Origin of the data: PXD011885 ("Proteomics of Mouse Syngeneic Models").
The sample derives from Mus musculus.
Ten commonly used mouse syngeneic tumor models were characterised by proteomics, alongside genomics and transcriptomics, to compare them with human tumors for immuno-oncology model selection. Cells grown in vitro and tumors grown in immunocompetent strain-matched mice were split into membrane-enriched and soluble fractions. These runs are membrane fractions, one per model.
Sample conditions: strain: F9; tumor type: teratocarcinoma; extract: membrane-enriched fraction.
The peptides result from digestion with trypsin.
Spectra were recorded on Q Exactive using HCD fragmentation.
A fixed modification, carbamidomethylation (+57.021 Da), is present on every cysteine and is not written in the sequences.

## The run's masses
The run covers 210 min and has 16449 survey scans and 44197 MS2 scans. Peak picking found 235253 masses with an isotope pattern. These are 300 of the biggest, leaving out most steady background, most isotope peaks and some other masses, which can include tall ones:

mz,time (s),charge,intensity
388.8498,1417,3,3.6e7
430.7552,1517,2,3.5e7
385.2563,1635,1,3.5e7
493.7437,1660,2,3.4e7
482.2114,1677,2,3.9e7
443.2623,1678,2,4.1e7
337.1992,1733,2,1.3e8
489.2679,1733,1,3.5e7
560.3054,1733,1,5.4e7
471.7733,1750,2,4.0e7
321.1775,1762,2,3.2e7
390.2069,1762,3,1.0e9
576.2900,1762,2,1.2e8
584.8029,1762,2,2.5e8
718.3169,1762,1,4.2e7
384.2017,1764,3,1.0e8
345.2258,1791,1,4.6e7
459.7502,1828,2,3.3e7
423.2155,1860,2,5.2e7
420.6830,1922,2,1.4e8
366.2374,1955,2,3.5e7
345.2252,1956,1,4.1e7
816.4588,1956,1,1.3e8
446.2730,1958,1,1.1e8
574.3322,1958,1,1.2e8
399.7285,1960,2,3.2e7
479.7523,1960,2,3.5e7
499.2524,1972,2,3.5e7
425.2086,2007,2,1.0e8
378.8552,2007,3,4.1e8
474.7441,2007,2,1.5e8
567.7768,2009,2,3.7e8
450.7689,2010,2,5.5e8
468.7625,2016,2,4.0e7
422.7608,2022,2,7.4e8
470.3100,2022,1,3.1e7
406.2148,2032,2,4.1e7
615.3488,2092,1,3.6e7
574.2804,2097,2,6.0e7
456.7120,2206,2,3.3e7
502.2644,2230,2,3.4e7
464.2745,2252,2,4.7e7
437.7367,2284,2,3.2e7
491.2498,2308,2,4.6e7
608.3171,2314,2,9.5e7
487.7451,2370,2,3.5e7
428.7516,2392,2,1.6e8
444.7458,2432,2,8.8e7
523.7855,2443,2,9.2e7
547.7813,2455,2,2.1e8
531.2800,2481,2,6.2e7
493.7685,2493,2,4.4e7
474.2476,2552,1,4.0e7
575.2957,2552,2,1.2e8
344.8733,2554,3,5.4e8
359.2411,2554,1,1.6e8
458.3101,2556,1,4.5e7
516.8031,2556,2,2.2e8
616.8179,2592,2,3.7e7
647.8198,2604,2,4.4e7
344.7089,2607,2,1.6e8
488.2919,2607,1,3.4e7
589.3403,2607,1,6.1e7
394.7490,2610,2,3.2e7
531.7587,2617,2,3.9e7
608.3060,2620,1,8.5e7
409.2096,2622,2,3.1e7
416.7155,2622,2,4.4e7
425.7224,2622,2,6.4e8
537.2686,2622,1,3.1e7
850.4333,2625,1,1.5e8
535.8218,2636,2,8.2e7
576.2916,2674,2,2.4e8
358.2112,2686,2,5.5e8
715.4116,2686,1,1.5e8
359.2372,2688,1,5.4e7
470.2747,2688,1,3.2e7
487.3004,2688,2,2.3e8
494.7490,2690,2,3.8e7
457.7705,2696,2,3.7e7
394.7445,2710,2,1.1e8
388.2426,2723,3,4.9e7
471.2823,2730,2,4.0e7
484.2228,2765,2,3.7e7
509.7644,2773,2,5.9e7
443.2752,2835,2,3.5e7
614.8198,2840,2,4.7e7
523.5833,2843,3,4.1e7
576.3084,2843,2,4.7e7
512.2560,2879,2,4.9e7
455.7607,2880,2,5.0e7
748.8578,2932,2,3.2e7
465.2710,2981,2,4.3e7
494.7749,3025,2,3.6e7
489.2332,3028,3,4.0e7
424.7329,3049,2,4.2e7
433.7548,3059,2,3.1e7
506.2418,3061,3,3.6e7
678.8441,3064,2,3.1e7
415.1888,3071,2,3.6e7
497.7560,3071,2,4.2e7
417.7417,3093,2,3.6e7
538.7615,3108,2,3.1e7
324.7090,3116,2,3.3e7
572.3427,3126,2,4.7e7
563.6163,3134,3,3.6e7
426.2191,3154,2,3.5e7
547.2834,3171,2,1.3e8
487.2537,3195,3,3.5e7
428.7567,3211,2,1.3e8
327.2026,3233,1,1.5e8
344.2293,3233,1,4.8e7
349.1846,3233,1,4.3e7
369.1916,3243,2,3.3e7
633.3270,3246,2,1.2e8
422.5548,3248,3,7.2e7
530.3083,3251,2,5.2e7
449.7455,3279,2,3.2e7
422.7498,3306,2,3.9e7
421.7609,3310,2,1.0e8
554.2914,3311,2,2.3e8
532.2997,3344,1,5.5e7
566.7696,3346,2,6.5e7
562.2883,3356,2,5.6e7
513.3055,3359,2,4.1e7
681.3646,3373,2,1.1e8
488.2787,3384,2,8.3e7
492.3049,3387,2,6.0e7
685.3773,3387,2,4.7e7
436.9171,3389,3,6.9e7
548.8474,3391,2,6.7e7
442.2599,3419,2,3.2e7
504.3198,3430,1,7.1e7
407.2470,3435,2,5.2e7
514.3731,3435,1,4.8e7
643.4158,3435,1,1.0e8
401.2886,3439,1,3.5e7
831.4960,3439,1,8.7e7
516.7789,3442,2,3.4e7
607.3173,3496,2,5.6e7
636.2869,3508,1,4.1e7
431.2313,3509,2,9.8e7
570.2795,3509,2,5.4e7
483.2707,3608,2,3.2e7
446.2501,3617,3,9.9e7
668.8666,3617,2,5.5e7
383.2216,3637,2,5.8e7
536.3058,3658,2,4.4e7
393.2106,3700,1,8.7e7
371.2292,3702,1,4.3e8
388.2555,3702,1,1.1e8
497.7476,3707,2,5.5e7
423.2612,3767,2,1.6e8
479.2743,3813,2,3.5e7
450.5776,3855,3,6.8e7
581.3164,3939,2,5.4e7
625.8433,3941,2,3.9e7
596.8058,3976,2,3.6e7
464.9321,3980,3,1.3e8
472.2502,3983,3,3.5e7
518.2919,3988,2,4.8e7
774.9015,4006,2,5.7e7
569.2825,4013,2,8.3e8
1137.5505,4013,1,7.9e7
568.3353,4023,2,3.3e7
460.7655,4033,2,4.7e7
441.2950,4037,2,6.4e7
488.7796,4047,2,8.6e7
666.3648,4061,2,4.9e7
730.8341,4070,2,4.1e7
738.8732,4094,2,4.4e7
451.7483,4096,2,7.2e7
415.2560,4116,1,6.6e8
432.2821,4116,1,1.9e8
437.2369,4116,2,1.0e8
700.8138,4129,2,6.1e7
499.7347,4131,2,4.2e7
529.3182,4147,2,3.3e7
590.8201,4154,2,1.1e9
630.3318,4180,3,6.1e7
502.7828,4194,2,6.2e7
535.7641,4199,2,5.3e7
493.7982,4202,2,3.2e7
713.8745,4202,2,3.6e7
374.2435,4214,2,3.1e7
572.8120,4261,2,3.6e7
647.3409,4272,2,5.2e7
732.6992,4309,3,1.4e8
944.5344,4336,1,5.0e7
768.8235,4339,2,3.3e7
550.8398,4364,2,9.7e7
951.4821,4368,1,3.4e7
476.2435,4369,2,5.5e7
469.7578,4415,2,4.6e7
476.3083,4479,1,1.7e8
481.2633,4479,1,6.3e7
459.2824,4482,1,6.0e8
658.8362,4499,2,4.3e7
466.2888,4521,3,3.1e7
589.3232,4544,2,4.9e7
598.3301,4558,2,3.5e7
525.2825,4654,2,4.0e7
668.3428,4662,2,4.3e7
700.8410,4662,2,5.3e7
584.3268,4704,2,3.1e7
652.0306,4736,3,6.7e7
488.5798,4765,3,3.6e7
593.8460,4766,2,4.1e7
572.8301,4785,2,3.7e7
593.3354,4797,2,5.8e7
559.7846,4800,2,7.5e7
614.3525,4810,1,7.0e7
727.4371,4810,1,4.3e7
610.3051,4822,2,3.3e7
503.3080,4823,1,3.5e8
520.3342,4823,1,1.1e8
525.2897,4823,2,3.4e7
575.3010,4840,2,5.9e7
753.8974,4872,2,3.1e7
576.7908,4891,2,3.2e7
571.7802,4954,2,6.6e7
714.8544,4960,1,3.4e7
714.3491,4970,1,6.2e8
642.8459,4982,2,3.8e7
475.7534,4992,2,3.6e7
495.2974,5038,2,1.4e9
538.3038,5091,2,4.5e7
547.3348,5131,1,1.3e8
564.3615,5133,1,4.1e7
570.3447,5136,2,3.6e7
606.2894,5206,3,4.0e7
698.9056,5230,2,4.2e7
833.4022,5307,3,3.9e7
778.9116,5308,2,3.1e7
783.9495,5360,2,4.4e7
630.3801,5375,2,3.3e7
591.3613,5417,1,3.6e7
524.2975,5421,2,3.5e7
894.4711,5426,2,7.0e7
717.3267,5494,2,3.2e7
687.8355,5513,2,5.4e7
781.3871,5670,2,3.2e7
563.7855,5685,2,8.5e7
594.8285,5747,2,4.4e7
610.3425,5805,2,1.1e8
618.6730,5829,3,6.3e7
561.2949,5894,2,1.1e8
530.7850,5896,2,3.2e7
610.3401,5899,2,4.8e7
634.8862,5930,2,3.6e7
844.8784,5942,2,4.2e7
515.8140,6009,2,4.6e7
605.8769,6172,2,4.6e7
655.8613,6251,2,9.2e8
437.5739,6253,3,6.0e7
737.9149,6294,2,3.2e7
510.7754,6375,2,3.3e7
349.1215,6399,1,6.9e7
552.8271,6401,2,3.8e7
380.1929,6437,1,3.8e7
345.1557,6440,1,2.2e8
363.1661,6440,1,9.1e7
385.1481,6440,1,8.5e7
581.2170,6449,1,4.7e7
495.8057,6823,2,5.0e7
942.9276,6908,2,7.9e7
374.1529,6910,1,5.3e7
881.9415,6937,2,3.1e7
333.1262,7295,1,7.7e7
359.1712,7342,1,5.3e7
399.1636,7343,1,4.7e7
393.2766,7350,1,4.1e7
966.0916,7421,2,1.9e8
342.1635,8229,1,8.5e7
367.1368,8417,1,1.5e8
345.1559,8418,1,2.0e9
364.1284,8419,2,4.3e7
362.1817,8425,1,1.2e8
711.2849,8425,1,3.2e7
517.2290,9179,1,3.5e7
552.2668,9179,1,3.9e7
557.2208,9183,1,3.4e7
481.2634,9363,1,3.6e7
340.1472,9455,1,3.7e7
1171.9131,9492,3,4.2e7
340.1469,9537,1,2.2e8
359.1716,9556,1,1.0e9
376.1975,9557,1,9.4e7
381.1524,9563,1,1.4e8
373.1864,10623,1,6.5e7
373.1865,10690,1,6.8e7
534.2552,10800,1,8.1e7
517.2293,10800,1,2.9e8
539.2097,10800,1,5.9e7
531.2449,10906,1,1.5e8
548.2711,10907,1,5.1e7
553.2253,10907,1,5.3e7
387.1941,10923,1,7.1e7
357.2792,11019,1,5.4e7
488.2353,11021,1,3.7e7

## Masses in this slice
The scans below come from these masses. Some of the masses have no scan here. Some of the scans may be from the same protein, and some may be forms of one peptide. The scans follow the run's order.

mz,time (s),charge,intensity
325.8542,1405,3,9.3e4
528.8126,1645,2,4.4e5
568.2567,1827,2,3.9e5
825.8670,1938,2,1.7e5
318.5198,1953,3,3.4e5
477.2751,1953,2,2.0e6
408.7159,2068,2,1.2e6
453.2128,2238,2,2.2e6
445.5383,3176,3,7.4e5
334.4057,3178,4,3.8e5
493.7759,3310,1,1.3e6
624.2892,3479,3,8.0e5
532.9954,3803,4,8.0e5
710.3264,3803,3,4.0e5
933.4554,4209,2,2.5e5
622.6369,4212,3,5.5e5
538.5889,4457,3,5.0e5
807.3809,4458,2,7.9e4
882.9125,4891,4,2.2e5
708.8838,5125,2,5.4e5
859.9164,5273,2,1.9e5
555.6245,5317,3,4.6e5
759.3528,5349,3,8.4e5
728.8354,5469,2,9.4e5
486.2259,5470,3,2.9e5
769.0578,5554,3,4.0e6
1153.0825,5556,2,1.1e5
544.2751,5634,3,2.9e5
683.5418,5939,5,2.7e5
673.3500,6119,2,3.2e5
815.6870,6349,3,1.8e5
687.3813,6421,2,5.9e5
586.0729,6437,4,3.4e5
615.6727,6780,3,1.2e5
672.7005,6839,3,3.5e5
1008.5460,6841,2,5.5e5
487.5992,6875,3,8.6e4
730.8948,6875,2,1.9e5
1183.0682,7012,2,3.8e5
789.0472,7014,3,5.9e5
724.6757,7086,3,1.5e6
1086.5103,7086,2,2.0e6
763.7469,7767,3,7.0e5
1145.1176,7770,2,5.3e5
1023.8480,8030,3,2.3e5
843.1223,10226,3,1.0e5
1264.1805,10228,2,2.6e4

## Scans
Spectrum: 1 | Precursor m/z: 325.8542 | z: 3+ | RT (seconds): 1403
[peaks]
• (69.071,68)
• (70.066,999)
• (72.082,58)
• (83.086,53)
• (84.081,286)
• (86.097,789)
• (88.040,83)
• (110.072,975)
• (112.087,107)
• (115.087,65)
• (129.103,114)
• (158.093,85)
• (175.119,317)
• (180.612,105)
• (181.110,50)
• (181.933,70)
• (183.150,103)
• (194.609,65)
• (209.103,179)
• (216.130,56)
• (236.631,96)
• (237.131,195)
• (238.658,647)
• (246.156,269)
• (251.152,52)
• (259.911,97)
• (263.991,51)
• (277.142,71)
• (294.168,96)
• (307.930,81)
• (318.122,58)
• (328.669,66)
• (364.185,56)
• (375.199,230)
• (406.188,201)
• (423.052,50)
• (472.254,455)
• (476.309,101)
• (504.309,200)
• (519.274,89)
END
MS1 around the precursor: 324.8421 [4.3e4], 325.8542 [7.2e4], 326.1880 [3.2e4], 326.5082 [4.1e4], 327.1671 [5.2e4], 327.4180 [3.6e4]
Labelled peaks: 70.07 -> imm. P, 110.07 -> imm. H, 86.10 -> imm. L/I, 472.25 -> y4, 175.12 -> y1, 246.16 -> y2, 375.20 -> y3, 504.31 -> b4, 112.09 -> imm. R-NH3, 476.31 -> a4, 294.17 -> b2, 236.63 -> y4^2, 158.09 -> y1-NH3, 277.14 -> b2-NH3
Sequence: HRPIPEAR - 90%
From: Serum response factor-binding protein 1 (Srfbp1, Q9CZ91)

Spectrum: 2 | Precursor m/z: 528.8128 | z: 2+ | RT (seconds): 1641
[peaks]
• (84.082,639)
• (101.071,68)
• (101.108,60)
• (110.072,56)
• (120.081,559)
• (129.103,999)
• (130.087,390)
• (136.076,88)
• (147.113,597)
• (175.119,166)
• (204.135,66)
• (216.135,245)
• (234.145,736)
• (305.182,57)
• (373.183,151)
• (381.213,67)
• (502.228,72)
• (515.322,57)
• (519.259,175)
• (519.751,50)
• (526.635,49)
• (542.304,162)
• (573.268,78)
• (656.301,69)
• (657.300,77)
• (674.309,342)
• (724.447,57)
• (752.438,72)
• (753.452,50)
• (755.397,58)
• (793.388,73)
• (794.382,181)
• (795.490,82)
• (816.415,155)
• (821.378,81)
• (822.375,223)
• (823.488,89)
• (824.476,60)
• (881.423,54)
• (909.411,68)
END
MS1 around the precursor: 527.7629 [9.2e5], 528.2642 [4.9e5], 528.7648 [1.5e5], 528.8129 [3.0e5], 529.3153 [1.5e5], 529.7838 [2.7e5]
Labelled peaks: 129.10 -> y1-H2O, 234.15 -> y2, 84.08 -> imm. K-NH3, 147.11 -> y1, 130.09 -> y1-NH3, 216.14 -> y2-H2O, 542.30 -> b5, 823.49 -> b8, 752.44 -> b7, 101.07 -> imm. Q, 101.11 -> imm. K, 515.32 -> y5, 305.18 -> y3, 724.45 -> a7
Sequence: RVQGTPLASK - 90%
From: Dimethyladenosine transferase (Dimt1, Q9D0D4)

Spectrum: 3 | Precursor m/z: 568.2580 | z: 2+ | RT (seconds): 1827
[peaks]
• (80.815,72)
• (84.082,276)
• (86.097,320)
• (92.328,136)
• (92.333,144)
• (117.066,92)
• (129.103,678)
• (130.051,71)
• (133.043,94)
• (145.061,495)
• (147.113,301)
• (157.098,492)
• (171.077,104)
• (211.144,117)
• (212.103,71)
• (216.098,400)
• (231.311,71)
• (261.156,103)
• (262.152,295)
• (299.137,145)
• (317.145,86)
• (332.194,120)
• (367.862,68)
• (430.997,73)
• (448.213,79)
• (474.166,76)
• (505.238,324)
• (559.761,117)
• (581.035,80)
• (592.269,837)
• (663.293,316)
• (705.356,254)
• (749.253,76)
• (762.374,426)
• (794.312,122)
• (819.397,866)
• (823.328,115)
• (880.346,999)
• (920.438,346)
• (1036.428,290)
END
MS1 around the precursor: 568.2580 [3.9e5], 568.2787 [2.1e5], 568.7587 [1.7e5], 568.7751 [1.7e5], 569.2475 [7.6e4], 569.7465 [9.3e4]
Labelled peaks: 880.35 -> y8, 129.10 -> a2, 157.10 -> b2, 663.29 -> y6, 147.11 -> y1, 1036.43 -> y10, 84.08 -> imm. K-NH3, 332.19 -> y3, 823.33 -> y7, 261.16 -> y2, 133.04 -> imm. C(cam)
Sequence: VGVGCSEDANK - 99%
From: Exonuclease 3'-5' domain-containing protein 2 (Exd2, Q8VEG4)
Further peaks fit a co-eluting peptide: SGATGGLSGGESR, charge 2, m/z 568.27; its peaks: 145.06 -> b2, 216.10 -> b3, 262.15 -> y2, 317.15 -> b4, 448.21 -> y4, 505.24 -> y5, 592.27 -> y6, 705.36 -> y7, 762.37 -> y8, 819.40 -> y9

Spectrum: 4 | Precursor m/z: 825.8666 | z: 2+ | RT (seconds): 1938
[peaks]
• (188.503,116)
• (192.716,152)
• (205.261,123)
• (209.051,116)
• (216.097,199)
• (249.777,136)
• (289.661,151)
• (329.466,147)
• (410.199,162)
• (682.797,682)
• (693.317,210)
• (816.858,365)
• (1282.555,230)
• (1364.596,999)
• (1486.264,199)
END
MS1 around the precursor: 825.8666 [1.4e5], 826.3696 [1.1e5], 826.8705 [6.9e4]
Labelled peaks: 1364.60 -> y14, 682.80 -> y14^2, 816.86 -> parent-H2O^2, 693.32 -> y7, 216.10 -> b2
Sequence: QSAPAAESSESTSGEGR - 60%
From: Serum response factor-binding protein 1 (Srfbp1, Q9CZ91), if the peptide is right

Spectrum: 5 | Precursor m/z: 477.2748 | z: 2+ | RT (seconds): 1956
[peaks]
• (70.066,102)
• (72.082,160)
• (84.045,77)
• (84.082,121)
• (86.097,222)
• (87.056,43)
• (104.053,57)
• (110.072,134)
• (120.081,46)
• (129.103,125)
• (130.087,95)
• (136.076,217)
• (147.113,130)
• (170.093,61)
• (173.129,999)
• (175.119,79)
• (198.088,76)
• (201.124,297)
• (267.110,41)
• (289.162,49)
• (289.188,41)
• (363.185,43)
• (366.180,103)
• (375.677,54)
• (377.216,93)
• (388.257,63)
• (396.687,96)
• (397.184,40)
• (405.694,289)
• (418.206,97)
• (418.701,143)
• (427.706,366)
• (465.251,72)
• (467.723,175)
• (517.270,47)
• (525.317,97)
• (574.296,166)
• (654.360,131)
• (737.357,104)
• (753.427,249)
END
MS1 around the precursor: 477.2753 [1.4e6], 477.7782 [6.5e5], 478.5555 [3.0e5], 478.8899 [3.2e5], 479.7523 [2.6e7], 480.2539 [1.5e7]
Labelled peaks: 173.13 -> a2, 201.12 -> b2, 753.43 -> y7, 86.10 -> imm. L/I, 72.08 -> imm. V, 110.07 -> imm. H, 654.36 -> y6, 147.11 -> y1, 129.10 -> y1-H2O, 84.08 -> imm. K-NH3, 366.18 -> int(VEH), 525.32 -> y5, 130.09 -> y1-NH3, 377.22 -> y7^2, 84.05 -> imm. E-H2O, 388.26 -> y4, 267.11 -> int(EH), 289.19 -> y3
Sequence: SIVEHVAAK - 99%
From: Phosphoserine phosphatase (Psph, Q99LS3)

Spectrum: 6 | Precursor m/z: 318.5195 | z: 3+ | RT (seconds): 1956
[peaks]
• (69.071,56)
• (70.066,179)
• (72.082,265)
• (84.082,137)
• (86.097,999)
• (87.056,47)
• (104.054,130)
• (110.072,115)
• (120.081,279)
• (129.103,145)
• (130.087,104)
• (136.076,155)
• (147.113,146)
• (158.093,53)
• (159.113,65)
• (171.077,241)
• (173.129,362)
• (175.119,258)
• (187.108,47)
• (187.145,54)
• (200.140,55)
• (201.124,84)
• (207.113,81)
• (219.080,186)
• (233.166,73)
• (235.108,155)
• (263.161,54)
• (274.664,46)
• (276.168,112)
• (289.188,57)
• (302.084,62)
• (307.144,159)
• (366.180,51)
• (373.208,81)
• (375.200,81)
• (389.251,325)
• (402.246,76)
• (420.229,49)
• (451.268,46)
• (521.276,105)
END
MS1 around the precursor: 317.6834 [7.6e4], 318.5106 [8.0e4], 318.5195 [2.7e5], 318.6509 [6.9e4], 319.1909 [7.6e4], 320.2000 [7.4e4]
The same neutral mass as scan 5, in a different charge state and at about the same time. Shared peaks include that scan's b2, y1 and y3.
Labelled peaks: 86.10 -> imm. L/I, 173.13 -> a2, 72.08 -> imm. V, 147.11 -> y1, 129.10 -> y1-H2O, 84.08 -> imm. K-NH3, 110.07 -> imm. H, 130.09 -> y1-NH3, 201.12 -> b2, 289.19 -> y3, 200.14 -> y2-H2O, 263.16 -> y5^2, 366.18 -> int(VEH)
Sequence: SIVEHVAAK - 99%
From: Phosphoserine phosphatase (Psph, Q99LS3)

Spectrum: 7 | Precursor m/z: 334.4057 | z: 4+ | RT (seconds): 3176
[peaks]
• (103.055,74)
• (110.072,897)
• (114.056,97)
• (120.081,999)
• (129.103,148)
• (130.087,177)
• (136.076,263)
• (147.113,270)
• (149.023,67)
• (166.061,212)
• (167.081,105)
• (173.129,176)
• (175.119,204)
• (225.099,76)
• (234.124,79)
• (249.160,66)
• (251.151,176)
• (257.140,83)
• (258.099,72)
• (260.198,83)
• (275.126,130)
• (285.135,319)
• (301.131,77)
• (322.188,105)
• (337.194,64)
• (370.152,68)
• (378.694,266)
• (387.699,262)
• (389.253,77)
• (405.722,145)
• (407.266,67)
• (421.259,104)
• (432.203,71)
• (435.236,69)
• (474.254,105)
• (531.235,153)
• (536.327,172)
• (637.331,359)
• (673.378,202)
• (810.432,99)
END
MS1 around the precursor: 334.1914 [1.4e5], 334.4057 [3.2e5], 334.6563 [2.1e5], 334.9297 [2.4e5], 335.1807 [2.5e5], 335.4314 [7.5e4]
Labelled peaks: 120.08 -> imm. F, 110.07 -> imm. H, 285.14 -> b2, 147.11 -> y1, 130.09 -> y1-NH3, 531.24 -> y4, 129.10 -> y1-H2O, 257.14 -> a2, 225.10 -> int(SH), 432.20 -> b3
Sequence: FHFGDSLCSHK - 90%
From: Mitochondrial-processing peptidase subunit beta (Pmpcb, Q9CXT8)

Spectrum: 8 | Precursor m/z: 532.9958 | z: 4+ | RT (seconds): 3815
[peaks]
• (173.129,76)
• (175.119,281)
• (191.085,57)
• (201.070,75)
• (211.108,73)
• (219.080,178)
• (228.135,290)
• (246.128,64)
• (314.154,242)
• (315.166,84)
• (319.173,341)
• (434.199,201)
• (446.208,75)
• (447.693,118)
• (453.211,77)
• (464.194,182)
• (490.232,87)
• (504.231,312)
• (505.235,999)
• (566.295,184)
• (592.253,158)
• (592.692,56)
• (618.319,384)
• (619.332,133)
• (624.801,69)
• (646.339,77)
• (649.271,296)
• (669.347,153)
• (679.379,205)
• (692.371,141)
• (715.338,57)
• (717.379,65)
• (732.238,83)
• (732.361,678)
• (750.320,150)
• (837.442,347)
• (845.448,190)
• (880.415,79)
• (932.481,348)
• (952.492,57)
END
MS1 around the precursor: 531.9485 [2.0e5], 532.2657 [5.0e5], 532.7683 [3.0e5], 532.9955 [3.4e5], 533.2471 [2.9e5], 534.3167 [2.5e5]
Labelled peaks: 504.23 -> b9^2, 649.27 -> y5, 175.12 -> y1, 464.19 -> y3, 592.25 -> y4, 750.32 -> y6, 447.69 -> b8^2, 315.17 -> int(SNL), 624.80 -> b12^2
Sequence: GVMMHHSNLIAGMTGQCER - 90%
From: Long-chain-fatty-acid--CoA ligase 4 (Acsl4, Q9QUJ7)

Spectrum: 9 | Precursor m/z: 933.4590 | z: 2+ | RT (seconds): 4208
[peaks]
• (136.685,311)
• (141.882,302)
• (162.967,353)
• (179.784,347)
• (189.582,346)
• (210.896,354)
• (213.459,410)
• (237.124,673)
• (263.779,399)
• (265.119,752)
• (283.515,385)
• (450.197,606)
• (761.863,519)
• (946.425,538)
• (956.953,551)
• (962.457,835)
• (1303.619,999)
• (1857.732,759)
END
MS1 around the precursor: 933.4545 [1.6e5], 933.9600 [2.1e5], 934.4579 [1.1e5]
Labelled peaks: 1303.62 -> y12, 962.46 -> y9, 265.12 -> b2, 237.12 -> a2, 450.20 -> b4
Sequence: TYNALNNLSVNSENQGK - 90%
From: Armadillo repeat-containing X-linked protein 1 (Armcx1, Q9CX83)

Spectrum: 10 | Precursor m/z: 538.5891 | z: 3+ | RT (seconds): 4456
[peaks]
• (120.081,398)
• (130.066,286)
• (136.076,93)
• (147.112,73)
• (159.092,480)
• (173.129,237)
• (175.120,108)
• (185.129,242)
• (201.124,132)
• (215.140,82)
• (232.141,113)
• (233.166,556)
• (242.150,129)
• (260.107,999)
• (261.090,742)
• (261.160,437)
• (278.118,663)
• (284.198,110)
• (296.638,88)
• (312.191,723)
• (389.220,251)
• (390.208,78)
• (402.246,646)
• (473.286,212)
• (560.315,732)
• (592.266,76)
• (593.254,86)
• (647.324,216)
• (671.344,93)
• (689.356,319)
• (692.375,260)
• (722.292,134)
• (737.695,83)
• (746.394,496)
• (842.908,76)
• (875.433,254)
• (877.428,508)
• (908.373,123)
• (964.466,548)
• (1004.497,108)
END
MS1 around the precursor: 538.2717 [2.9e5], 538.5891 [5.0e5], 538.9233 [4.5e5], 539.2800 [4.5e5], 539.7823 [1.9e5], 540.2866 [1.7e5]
Labelled peaks: 560.32 -> y6, 402.25 -> y4, 159.09 -> imm. W, 689.36 -> y7, 875.43 -> y8, 473.29 -> y5, 722.29 -> b6-NH3, 242.15 -> int(AGL), 908.37 -> b7-NH3, 232.14 -> y2, 175.12 -> y1, 1004.50 -> y9, 671.34 -> y7-H2O, 296.64 -> b5-H2O^2, 593.25 -> b5-NH3, 592.27 -> b5-H2O
Sequence: QTWGHEWESAGLGR - 99%
From: UDP-GlcNAc:betaGal beta-1,3-N-acetylglucosaminyltransferase 7 (B3gnt7, Q8K0J2)

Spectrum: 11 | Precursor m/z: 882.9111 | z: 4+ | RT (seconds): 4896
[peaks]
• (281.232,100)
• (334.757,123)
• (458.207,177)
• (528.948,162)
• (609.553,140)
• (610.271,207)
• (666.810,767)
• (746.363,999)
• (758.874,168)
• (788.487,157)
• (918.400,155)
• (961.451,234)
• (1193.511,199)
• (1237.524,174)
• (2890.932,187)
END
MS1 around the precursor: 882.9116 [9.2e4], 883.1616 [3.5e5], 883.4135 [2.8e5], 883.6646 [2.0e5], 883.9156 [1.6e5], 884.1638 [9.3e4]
Labelled peaks: 746.36 -> y8, 666.81 -> b11^2, 961.45 -> y10, 610.27 -> b10^2, 758.87 -> b13^2, 918.40 -> y18-NH3^2
Sequence: HSHVEQQCVNLLACPLQDSTSYNTPESGTAGK - 60%
From: Phosphatidylinositol glycan anchor biosynthesis, class G (Pigg, D3Z3Y1), if the peptide is right

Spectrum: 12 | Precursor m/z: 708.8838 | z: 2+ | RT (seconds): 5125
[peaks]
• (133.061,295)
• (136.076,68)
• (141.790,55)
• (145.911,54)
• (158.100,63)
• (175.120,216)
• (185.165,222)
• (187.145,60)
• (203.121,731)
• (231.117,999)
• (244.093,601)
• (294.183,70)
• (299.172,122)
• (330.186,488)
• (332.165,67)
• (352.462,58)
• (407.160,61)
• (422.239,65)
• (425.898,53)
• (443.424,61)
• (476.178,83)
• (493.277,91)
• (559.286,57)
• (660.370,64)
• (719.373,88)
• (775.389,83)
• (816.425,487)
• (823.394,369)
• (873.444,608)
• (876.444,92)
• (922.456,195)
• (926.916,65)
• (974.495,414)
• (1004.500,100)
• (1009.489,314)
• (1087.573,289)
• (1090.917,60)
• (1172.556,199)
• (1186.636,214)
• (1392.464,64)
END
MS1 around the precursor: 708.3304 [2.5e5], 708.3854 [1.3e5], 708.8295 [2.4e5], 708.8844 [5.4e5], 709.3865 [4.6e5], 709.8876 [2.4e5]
Labelled peaks: 231.12 -> b2, 203.12 -> a2, 873.44 -> y8, 330.19 -> b3, 816.43 -> y7, 974.50 -> y9, 1087.57 -> y10, 1186.64 -> y11, 493.28 -> y4, 719.37 -> y6, 294.18 -> y2, 422.24 -> y3
Sequence: MVVITGPPEAQFK - 99%
From: Insulin-like growth factor 2 mRNA-binding protein 1 (Igf2bp1, O88477)

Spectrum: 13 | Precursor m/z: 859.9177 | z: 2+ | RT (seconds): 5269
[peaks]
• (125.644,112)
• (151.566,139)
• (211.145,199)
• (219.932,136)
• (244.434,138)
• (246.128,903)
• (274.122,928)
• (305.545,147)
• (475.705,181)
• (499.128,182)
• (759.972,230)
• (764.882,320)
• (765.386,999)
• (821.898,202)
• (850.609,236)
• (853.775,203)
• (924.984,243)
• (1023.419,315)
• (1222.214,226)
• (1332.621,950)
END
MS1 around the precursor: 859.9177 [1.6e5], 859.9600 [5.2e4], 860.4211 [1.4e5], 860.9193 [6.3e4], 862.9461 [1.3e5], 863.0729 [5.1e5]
Labelled peaks: 1332.62 -> y12, 274.12 -> b2, 246.13 -> a2, 1023.42 -> y9, 211.15 -> int(LP)
Sequence: CILPLVTSGDEEEEK - 60%
From: Endoplasmic reticulum lectin 1 (Erlec1, Q8VEH8), if the peptide is right

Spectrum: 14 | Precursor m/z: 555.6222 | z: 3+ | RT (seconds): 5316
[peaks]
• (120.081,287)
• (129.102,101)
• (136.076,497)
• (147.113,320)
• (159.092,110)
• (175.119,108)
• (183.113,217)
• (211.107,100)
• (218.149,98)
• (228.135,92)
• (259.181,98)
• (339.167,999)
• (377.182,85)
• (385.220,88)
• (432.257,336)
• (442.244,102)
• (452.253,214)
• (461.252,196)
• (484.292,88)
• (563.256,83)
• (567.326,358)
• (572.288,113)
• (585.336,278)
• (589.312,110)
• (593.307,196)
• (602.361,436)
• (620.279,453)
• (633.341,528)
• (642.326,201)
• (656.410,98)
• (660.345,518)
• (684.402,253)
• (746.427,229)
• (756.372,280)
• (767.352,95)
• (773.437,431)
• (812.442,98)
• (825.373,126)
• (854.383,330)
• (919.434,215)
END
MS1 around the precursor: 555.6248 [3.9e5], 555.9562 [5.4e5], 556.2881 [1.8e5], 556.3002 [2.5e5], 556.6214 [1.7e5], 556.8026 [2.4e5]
Labelled peaks: 633.34 -> y6, 136.08 -> imm. Y, 147.11 -> y1, 756.37 -> b6, 746.43 -> y7, 919.43 -> b7, 593.31 -> b5, 129.10 -> y1-H2O, 218.15 -> y2
Sequence: VNIHEYYLGNMLAK - 90%
From: Endoplasmic reticulum lectin 1 (Erlec1, Q8VEH8)

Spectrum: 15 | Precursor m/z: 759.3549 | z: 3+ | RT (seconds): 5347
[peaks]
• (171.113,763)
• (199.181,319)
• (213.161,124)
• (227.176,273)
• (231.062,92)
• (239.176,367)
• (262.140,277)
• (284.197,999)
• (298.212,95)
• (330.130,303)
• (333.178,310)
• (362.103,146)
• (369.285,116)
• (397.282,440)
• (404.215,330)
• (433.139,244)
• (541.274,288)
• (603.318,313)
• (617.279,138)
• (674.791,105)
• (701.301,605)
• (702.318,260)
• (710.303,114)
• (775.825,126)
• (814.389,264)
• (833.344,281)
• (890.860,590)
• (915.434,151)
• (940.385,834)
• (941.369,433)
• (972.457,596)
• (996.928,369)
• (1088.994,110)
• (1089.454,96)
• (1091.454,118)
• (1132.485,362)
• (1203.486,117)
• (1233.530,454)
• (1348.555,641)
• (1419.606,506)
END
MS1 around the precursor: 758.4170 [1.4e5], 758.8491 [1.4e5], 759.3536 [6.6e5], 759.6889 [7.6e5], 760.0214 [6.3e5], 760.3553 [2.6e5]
Labelled peaks: 284.20 -> b3, 940.39 -> y17^2, 171.11 -> b2, 1348.56 -> y12, 701.30 -> y6, 972.46 -> y9, 890.86 -> y16^2, 1419.61 -> y13, 1233.53 -> y11, 397.28 -> b4, 996.93 -> y18^2, 1132.49 -> y10, 404.22 -> y4, 199.18 -> int(IL-CO), 333.18 -> y3, 330.13 -> int(VDD), 541.27 -> y5, 833.34 -> y15^2, 262.14 -> y2, 227.18 -> int(IL), 814.39 -> y7, 433.14 -> int(DDMA), 915.43 -> y8, 362.10 -> int(DDM), 617.28 -> y11^2, 775.83 -> y14^2, 213.16 -> int(LV), 369.29 -> a4, 710.30 -> y13^2, 1088.99 -> y20^2, 674.79 -> y12^2, 298.21 -> int(AIL), 231.06 -> int(DD)
Sequence: VAILVDDMADTCGTICHAADK - 99%
From: Ribose-phosphate pyrophosphokinase 1 (Prps1, Q9D7G0) (or a close relative)

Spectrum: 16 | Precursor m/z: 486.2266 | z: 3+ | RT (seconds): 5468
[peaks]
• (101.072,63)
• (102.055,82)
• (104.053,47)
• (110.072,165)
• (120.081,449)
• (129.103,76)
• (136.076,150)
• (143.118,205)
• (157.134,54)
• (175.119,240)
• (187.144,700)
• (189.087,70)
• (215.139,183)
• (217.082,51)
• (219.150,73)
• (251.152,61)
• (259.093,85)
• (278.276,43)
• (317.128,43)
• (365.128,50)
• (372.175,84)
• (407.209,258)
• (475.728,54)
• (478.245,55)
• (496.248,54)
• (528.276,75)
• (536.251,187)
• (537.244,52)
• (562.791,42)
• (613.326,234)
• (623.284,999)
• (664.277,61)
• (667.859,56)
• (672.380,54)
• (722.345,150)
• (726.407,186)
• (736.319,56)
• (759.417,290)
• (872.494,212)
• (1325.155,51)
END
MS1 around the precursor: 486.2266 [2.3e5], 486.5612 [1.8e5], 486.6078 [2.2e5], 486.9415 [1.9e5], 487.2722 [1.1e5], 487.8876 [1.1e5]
Labelled peaks: 623.28 -> y5, 120.08 -> imm. F, 407.21 -> y3, 175.12 -> y1, 536.25 -> y4, 722.35 -> y6, 102.06 -> imm. E, 189.09 -> int(SE-CO), 664.28 -> b6, 217.08 -> int(SE), 365.13 -> b3, 104.05 -> imm. M, 317.13 -> int(CGV)
Sequence: FCGVEAAVSEMTR - 99%
From: Phosphoserine phosphatase (Psph, Q99LS3)

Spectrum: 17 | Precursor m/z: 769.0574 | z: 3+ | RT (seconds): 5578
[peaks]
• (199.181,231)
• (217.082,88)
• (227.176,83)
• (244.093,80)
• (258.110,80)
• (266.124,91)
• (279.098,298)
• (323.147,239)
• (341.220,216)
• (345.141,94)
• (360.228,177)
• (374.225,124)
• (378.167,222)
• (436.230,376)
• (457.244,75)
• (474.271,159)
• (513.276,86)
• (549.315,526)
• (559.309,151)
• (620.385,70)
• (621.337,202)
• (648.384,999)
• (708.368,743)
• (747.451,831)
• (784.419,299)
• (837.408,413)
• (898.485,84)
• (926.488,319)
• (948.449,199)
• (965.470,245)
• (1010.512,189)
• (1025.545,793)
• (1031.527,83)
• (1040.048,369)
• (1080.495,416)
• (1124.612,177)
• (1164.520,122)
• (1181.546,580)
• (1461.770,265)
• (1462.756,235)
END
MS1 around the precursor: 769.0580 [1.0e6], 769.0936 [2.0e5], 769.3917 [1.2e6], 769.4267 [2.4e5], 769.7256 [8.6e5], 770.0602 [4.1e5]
Labelled peaks: 648.38 -> b7, 747.45 -> b8, 1025.55 -> b10, 708.37 -> y6, 1181.55 -> y10, 549.32 -> b6, 1080.50 -> y9, 837.41 -> y7, 436.23 -> b5, 279.10 -> int(YD), 965.47 -> y8, 323.15 -> b4, 199.18 -> int(II-CO), 378.17 -> int(VYD), 621.34 -> y5, 948.45 -> y8-NH3, 360.23 -> y3, 1124.61 -> b11, 474.27 -> y4, 374.23 -> b8^2, 1164.52 -> y10-NH3, 345.14 -> int(TDQ), 266.12 -> b3, 217.08 -> int(TD), 513.28 -> b10^2, 227.18 -> int(II), 258.11 -> int(QE), 244.09 -> int(DQ), 457.24 -> y4-NH3, 620.39 -> a7
Sequence: GAHGIIVVYDVTDQESFNNVK - 99%
From: Ras-related protein Rab-1A (Rab1a, P62821)

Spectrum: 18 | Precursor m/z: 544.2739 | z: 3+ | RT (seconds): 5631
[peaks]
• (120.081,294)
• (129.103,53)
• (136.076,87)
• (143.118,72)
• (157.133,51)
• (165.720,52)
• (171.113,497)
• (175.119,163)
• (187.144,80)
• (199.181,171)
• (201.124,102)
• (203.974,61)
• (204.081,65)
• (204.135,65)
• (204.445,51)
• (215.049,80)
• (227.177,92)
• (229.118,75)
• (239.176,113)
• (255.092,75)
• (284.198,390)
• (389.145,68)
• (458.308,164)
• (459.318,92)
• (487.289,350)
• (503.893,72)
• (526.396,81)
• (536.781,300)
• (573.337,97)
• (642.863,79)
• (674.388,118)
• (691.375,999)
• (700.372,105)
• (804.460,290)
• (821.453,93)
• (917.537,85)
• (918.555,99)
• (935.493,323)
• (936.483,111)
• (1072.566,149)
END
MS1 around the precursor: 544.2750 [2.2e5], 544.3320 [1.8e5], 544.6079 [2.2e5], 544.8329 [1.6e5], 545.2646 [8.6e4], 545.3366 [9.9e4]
Labelled peaks: 691.38 -> y12-H2O^2, 171.11 -> int(AV), 284.20 -> int(AVI), 935.49 -> y8, 536.78 -> y9^2, 120.08 -> imm. F, 458.31 -> y4, 175.12 -> y1, 1072.57 -> y9, 674.39 -> y6, 700.37 -> y12^2, 201.12 -> int(DL-CO), 573.34 -> y5, 821.45 -> y7, 642.86 -> y11^2, 229.12 -> int(DL), 143.12 -> int(AV-CO), 204.08 -> a2
Sequence: ACDLVHNFTDAVIR - 99%
From: Cytochrome P450 CYP4F16 (Cyp4f16, Q99N17)

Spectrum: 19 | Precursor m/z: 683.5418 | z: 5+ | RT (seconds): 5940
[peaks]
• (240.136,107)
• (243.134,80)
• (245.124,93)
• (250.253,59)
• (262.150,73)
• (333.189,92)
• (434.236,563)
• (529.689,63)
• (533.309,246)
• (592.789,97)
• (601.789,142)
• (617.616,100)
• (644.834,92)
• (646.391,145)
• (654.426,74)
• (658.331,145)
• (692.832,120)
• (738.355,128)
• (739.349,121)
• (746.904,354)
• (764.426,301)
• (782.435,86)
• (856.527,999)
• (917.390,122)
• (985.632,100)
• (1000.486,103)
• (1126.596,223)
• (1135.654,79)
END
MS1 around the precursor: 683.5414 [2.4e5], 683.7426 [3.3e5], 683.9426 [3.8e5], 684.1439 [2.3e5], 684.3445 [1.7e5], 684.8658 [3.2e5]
Labelled peaks: 856.53 -> y8, 434.24 -> y4, 746.90 -> y13^2, 533.31 -> y5, 646.39 -> y6, 658.33 -> b12^2, 601.79 -> b11^2, 738.36 -> b13^2, 917.39 -> b8, 617.62 -> b16^3, 592.79 -> b11-H2O^2, 245.12 -> y2-NH3, 333.19 -> y3, 782.44 -> y14^2, 262.15 -> y2
Sequence: IAMPHDDHITALCFNNAESYEKPILVTASR - 90%
From: WD repeat-containing protein 75 (Wdr75, Q3U821)

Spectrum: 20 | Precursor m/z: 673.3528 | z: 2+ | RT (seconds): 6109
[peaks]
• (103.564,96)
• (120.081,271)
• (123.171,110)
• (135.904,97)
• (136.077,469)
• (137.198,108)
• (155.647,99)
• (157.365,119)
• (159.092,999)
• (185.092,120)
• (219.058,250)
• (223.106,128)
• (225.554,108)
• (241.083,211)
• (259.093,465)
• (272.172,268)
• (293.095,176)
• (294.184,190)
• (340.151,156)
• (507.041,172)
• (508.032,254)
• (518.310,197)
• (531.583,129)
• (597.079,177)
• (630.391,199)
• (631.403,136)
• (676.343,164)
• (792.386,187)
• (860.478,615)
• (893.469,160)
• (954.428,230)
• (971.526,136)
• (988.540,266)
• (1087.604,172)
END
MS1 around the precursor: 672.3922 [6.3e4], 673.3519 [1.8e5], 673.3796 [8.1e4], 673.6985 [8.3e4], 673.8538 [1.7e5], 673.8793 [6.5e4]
Labelled peaks: 159.09 -> imm. W, 860.48 -> y7, 259.09 -> b2, 120.08 -> imm. F, 272.17 -> y2, 988.54 -> y8, 241.08 -> b2-H2O, 518.31 -> y4, 1087.60 -> y9, 340.15 -> b3-H2O
Sequence: EEVQWGVFVPR - 99%
From: WD repeat-containing protein 75 (Wdr75, Q3U821)

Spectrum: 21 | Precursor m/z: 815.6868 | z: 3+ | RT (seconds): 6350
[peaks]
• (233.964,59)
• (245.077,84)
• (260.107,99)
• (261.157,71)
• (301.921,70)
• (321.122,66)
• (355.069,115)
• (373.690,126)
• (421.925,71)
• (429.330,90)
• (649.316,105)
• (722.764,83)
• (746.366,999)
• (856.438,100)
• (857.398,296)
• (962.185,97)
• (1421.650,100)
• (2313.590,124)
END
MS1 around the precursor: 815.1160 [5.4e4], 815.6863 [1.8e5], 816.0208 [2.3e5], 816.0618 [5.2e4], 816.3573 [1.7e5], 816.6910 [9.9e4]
Labelled peaks: 746.37 -> y8, 857.40 -> y9-NH3, 373.69 -> y8^2, 649.32 -> y7, 260.11 -> int(MQ), 245.08 -> int(DE), 261.16 -> y3
Sequence: FYFNGEYAGFDEMQPTAESGGK - 60%
From: Phosphoserine phosphatase (Psph, Q99LS3), if the peptide is right

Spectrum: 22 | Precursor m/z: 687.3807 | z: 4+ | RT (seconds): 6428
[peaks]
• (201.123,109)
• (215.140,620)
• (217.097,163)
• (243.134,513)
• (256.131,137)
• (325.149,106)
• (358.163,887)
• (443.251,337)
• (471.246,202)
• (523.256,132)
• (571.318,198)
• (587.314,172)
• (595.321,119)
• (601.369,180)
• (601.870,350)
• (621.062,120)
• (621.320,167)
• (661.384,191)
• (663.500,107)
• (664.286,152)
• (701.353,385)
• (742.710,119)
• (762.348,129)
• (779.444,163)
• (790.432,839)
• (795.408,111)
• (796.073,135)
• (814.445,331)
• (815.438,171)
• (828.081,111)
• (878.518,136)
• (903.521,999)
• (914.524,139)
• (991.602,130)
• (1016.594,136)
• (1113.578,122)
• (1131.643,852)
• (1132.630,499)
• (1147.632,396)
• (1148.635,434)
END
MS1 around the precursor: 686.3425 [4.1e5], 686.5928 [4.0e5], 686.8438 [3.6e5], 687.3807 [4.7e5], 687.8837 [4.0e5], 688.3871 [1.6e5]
Labelled peaks: nothing assigned
Sequence: unknown

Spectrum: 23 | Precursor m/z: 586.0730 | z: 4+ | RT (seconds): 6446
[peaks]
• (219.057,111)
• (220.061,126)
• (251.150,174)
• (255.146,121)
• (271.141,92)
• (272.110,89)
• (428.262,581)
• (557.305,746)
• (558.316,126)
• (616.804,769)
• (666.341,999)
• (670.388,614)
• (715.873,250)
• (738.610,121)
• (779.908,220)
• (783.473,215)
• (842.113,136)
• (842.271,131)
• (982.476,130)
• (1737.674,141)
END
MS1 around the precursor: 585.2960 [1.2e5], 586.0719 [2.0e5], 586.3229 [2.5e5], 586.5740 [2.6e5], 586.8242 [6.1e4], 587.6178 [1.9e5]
Labelled peaks: 666.34 -> b12^2, 616.80 -> b11^2, 557.31 -> y5, 670.39 -> y6, 428.26 -> y4, 715.87 -> b13^2, 779.91 -> b14^2, 783.47 -> y7, 251.15 -> b2, 255.15 -> y2-NH3
Sequence: LHGQPLRDGEEVVQLLEGVPR - 90%
From: Zinc finger and SCAN domain-containing protein 10 (Zscan10, Q3URR7)

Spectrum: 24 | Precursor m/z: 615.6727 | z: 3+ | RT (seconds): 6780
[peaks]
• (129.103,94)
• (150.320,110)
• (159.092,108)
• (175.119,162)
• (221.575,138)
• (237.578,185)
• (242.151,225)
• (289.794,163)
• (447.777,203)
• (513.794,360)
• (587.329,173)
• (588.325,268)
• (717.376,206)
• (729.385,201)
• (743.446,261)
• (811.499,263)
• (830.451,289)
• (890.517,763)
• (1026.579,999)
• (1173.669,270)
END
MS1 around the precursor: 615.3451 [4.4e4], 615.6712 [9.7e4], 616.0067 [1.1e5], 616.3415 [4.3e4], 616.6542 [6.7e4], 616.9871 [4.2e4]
Labelled peaks: 1026.58 -> y9, 513.79 -> y9^2, 830.45 -> y7, 588.33 -> y5, 717.38 -> y6, 587.33 -> y10^2, 175.12 -> y1
Sequence: DSVGSLLFPVIEGKPMR - 90%
From: Phosphatidylinositol glycan anchor biosynthesis, class G (Pigg, D3Z3Y1)

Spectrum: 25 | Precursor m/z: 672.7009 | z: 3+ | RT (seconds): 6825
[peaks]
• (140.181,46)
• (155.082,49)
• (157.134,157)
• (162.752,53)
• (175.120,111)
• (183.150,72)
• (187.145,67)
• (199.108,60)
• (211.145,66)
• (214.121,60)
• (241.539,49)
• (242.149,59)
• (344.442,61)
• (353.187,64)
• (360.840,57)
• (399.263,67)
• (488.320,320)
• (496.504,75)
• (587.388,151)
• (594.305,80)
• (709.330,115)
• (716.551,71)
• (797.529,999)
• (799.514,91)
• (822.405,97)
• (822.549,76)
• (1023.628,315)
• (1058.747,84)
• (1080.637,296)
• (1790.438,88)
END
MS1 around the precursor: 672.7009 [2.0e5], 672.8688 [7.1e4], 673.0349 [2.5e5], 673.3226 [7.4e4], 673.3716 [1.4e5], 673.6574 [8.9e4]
Labelled peaks: 797.53 -> y7, 488.32 -> y4, 1023.63 -> y9, 1080.64 -> y10, 157.13 -> a2, 587.39 -> y5, 175.12 -> y1, 183.15 -> int(PL-CO), 399.26 -> y7^2, 211.15 -> int(PL), 242.15 -> b3, 155.08 -> int(GP)
Sequence: ALGGASGGYTTGPEPLVSLLR - 90%
From: 2-amino-3-ketobutyrate coenzyme A ligase, mitochondrial (Gcat, O88986)

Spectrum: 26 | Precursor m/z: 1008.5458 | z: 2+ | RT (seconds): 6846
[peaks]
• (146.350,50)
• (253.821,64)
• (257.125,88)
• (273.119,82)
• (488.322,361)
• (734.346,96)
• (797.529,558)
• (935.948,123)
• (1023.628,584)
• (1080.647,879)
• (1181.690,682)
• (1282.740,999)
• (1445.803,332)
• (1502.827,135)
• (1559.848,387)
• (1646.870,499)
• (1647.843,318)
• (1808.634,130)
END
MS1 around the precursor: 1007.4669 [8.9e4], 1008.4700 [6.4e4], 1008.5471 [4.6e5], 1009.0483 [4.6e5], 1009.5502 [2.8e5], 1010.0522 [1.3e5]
Same neutral mass as scan 25, at another charge and at about the same time. Shared peaks include scan 25's y4, y7, y9 and y10.
Labelled peaks: 1282.74 -> y12, 1080.65 -> y10, 1181.69 -> y11, 1023.63 -> y9, 797.53 -> y7, 1646.87 -> y16, 1559.85 -> y15, 488.32 -> y4, 1445.80 -> y13, 1502.83 -> y14, 734.35 -> b9, 273.12 -> int(GGAS)
Sequence: ALGGASGGYTTGPEPLVSLLR - 99%
From: 2-amino-3-ketobutyrate coenzyme A ligase, mitochondrial (Gcat, O88986)

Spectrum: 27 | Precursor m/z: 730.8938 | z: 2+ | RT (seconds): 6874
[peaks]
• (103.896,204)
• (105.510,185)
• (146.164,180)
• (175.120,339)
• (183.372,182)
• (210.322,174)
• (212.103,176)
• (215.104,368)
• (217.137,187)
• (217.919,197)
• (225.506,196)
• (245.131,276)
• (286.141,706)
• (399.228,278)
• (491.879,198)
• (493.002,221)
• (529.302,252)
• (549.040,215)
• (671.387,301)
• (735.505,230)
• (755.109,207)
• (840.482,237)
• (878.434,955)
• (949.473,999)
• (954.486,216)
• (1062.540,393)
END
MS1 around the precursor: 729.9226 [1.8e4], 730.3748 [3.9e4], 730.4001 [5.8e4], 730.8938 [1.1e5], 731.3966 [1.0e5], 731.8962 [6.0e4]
Labelled peaks: 949.47 -> y9, 878.43 -> y8, 286.14 -> b3, 1062.54 -> y10, 215.10 -> b2, 175.12 -> y1, 399.23 -> b4
Sequence: VDALLAFGEGLAER - 90%
From: Nesprin-4 (Syne4, Q8CII8)

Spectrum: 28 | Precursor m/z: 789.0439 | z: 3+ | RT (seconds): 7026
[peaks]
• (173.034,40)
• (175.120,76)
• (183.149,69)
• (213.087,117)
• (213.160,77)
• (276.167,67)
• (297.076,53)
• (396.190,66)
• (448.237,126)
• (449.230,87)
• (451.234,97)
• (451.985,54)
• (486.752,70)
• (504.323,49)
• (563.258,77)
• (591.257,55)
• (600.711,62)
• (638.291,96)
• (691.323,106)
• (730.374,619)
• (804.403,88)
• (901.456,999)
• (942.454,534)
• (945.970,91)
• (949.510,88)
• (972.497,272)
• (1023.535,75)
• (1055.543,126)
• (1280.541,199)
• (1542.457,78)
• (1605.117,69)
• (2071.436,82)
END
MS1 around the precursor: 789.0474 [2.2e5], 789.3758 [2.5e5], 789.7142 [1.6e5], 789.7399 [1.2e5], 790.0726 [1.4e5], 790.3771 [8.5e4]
Labelled peaks: 901.46 -> y7, 972.50 -> y8, 1280.54 -> b13, 448.24 -> y3, 691.32 -> y5, 451.23 -> y7^2, 804.40 -> y6, 563.26 -> y4, 213.16 -> b2, 175.12 -> y1, 486.75 -> y8^2
Sequence: LVATDGAFSMDGDIAPLQDICR - 90%
From: 2-amino-3-ketobutyrate coenzyme A ligase, mitochondrial (Gcat, O88986)

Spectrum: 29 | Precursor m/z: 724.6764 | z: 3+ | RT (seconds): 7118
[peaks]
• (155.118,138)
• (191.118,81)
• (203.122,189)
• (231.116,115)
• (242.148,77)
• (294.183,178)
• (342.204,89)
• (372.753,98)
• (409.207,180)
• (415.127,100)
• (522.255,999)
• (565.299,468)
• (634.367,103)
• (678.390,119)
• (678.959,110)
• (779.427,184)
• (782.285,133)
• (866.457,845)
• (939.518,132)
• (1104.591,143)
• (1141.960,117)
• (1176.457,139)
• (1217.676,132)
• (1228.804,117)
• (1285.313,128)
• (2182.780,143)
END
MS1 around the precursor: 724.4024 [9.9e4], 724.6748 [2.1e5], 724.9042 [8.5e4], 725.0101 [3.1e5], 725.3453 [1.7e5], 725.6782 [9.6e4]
Labelled peaks: 866.46 -> y8, 565.30 -> y5, 779.43 -> y7, 409.21 -> y3, 294.18 -> y2, 678.39 -> y6, 191.12 -> a2
Sequence: FADDTYTESYISTIGVDFK - 90%
From: Ras-related protein Rab-1A (Rab1a, P62821) (or a close relative)

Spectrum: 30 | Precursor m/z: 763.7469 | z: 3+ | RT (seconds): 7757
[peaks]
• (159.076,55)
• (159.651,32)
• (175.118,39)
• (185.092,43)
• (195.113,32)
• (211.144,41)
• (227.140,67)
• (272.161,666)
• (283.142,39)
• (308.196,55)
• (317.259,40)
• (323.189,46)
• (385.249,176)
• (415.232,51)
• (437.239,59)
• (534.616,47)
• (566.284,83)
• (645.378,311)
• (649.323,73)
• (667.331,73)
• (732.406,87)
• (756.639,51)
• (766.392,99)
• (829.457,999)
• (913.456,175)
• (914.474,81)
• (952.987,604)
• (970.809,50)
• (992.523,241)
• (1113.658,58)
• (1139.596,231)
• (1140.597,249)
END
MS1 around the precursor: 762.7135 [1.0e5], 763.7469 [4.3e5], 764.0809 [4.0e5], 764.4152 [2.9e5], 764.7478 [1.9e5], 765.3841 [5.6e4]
Labelled peaks: 829.46 -> y7, 272.16 -> b3, 952.99 -> y16^2, 645.38 -> y5, 1140.60 -> y9 13C, 992.52 -> y8, 1139.60 -> y9, 385.25 -> b4, 732.41 -> y6, 566.28 -> int(PPLEE), 667.33 -> int(PPLEET), 437.24 -> int(PPLE), 308.20 -> int(IPP), 159.08 -> b2, 415.23 -> y7^2, 323.19 -> y5^2, 185.09 -> int(PS), 211.14 -> int(IP), 175.12 -> y1, 195.11 -> int(PP)
Sequence: SALIPPLEETVFYPSPYPIR - 90%
From: Presenilin-associated rhomboid-like protein, mitochondrial (Parl, Q5XJY4)

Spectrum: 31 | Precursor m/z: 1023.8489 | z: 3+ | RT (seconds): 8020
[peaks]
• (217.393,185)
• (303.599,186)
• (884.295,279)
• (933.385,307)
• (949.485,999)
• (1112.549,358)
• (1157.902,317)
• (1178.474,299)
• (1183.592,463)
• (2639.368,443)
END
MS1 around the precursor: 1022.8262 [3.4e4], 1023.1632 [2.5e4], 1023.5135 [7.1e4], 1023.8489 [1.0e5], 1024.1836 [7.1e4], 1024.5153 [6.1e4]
Labelled peaks: 949.49 -> y8, 1183.59 -> y10, 1112.55 -> y9, 933.39 -> b8
Sequence: TNDPFTQEVALVTLGNNAAYSFNQNAIR at M+1 - 60%
From: Armadillo repeat-containing X-linked protein 1 (Armcx1, Q9CX83), if the peptide is right

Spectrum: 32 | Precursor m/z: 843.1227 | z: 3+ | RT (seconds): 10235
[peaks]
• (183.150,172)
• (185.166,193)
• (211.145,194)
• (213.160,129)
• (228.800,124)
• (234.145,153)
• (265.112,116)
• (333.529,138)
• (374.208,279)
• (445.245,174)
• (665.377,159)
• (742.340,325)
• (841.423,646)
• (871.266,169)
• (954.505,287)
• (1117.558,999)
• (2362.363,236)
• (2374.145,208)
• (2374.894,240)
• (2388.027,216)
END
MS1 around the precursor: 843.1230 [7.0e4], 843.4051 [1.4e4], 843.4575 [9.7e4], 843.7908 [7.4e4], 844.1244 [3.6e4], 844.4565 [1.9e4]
Labelled peaks: 1117.56 -> y9, 841.42 -> y7, 742.34 -> y6, 954.51 -> y8, 374.21 -> int(PLY), 211.15 -> int(PL), 185.17 -> a2, 445.25 -> int(PLYA), 183.15 -> int(PL-CO), 234.15 -> y2, 213.16 -> b2
Sequence: LVPLYAVVSEEPIYIVTEFMSK - 90%
From: Tyrosine-protein kinase Yes (Yes1, Q04736)

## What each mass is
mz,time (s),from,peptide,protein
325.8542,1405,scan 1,HRPIPEAR,Srfbp1
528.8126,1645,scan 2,RVQGTPLASK,Dimt1
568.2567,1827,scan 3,VGVGCSEDANK,Exd2
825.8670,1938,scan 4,QSAPAAESSESTSGEGR (uncertain),"Srfbp1, if the peptide is right"
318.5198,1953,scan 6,SIVEHVAAK,Psph
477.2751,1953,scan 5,SIVEHVAAK,Psph
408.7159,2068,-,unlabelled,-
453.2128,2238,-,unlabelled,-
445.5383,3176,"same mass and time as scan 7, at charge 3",FHFGDSLCSHK,Pmpcb
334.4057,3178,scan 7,FHFGDSLCSHK,Pmpcb
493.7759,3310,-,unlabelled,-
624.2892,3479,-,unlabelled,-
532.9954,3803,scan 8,GVMMHHSNLIAGMTGQCER,Acsl4
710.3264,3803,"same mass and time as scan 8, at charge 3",GVMMHHSNLIAGMTGQCER,Acsl4
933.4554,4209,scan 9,TYNALNNLSVNSENQGK,Armcx1
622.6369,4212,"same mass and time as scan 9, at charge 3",TYNALNNLSVNSENQGK,Armcx1
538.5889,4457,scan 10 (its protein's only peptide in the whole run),QTWGHEWESAGLGR,B3gnt7 (rests on one peptide)
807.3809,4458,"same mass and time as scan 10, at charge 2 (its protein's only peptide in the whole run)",QTWGHEWESAGLGR,B3gnt7 (rests on one peptide)
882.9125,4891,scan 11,HSHVEQQCVNLLACPLQDSTSYNTPESGTAGK (uncertain),"Pigg, if the peptide is right"
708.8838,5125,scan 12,MVVITGPPEAQFK,Igf2bp1
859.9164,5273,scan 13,CILPLVTSGDEEEEK (uncertain),"Erlec1, if the peptide is right"
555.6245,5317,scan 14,VNIHEYYLGNMLAK,Erlec1
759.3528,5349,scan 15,VAILVDDMADTCGTICHAADK,Prps1 (or a close relative)
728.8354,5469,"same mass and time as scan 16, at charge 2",FCGVEAAVSEMTR,Psph
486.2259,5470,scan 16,FCGVEAAVSEMTR,Psph
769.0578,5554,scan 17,GAHGIIVVYDVTDQESFNNVK,Rab1a
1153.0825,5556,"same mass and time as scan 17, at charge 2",GAHGIIVVYDVTDQESFNNVK,Rab1a
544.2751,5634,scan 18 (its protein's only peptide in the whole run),ACDLVHNFTDAVIR,Cyp4f16 (rests on one peptide)
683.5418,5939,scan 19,IAMPHDDHITALCFNNAESYEKPILVTASR,Wdr75
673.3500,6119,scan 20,EEVQWGVFVPR,Wdr75
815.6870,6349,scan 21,FYFNGEYAGFDEMQPTAESGGK (uncertain),"Psph, if the peptide is right"
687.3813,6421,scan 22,unlabelled,-
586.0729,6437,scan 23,LHGQPLRDGEEVVQLLEGVPR,Zscan10
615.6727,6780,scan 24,DSVGSLLFPVIEGKPMR,Pigg
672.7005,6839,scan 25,ALGGASGGYTTGPEPLVSLLR,Gcat
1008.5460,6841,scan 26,ALGGASGGYTTGPEPLVSLLR,Gcat
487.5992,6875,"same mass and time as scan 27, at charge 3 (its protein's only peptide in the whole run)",VDALLAFGEGLAER,Syne4 (rests on one peptide)
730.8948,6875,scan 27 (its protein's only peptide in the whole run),VDALLAFGEGLAER,Syne4 (rests on one peptide)
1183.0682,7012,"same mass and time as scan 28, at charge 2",LVATDGAFSMDGDIAPLQDICR,Gcat
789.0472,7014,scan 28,LVATDGAFSMDGDIAPLQDICR,Gcat
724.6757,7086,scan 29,FADDTYTESYISTIGVDFK,Rab1a (or a close relative)
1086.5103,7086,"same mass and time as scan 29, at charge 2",FADDTYTESYISTIGVDFK,Rab1a (or a close relative)
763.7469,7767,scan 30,SALIPPLEETVFYPSPYPIR,Parl
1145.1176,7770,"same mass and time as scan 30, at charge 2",SALIPPLEETVFYPSPYPIR,Parl
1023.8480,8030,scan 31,TNDPFTQEVALVTLGNNAAYSFNQNAIR at M+1 (uncertain),"Armcx1, if the peptide is right"
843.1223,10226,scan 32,LVPLYAVVSEEPIYIVTEFMSK,Yes1
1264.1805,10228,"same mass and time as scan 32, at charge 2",LVPLYAVVSEEPIYIVTEFMSK,Yes1

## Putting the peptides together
- Scans 5, 6 and 16: 2 peptides of Phosphoserine phosphatase (Psph, Q99LS3). These scans cover residues 37-49 and 114-122 of its 225 residues. Scan 21 may belong here too.
- Scans 17 and 29: 2 peptides of Ras-related protein Rab-1A (Rab1a, P62821). These scans cover residues 31-49 and 83-103 of its 205 residues. 1 of the peptides could also come from a close relative.
- Scans 19 and 20: 2 peptides of WD repeat-containing protein 75 (Wdr75, Q3U821). These scans cover residues 436-465 and 626-636 of its 830 residues.
- Scans 25, 26 and 28: 2 peptides of 2-amino-3-ketobutyrate coenzyme A ligase, mitochondrial (Gcat, O88986). These scans cover residues 195-216 and 263-283 of its 416 residues.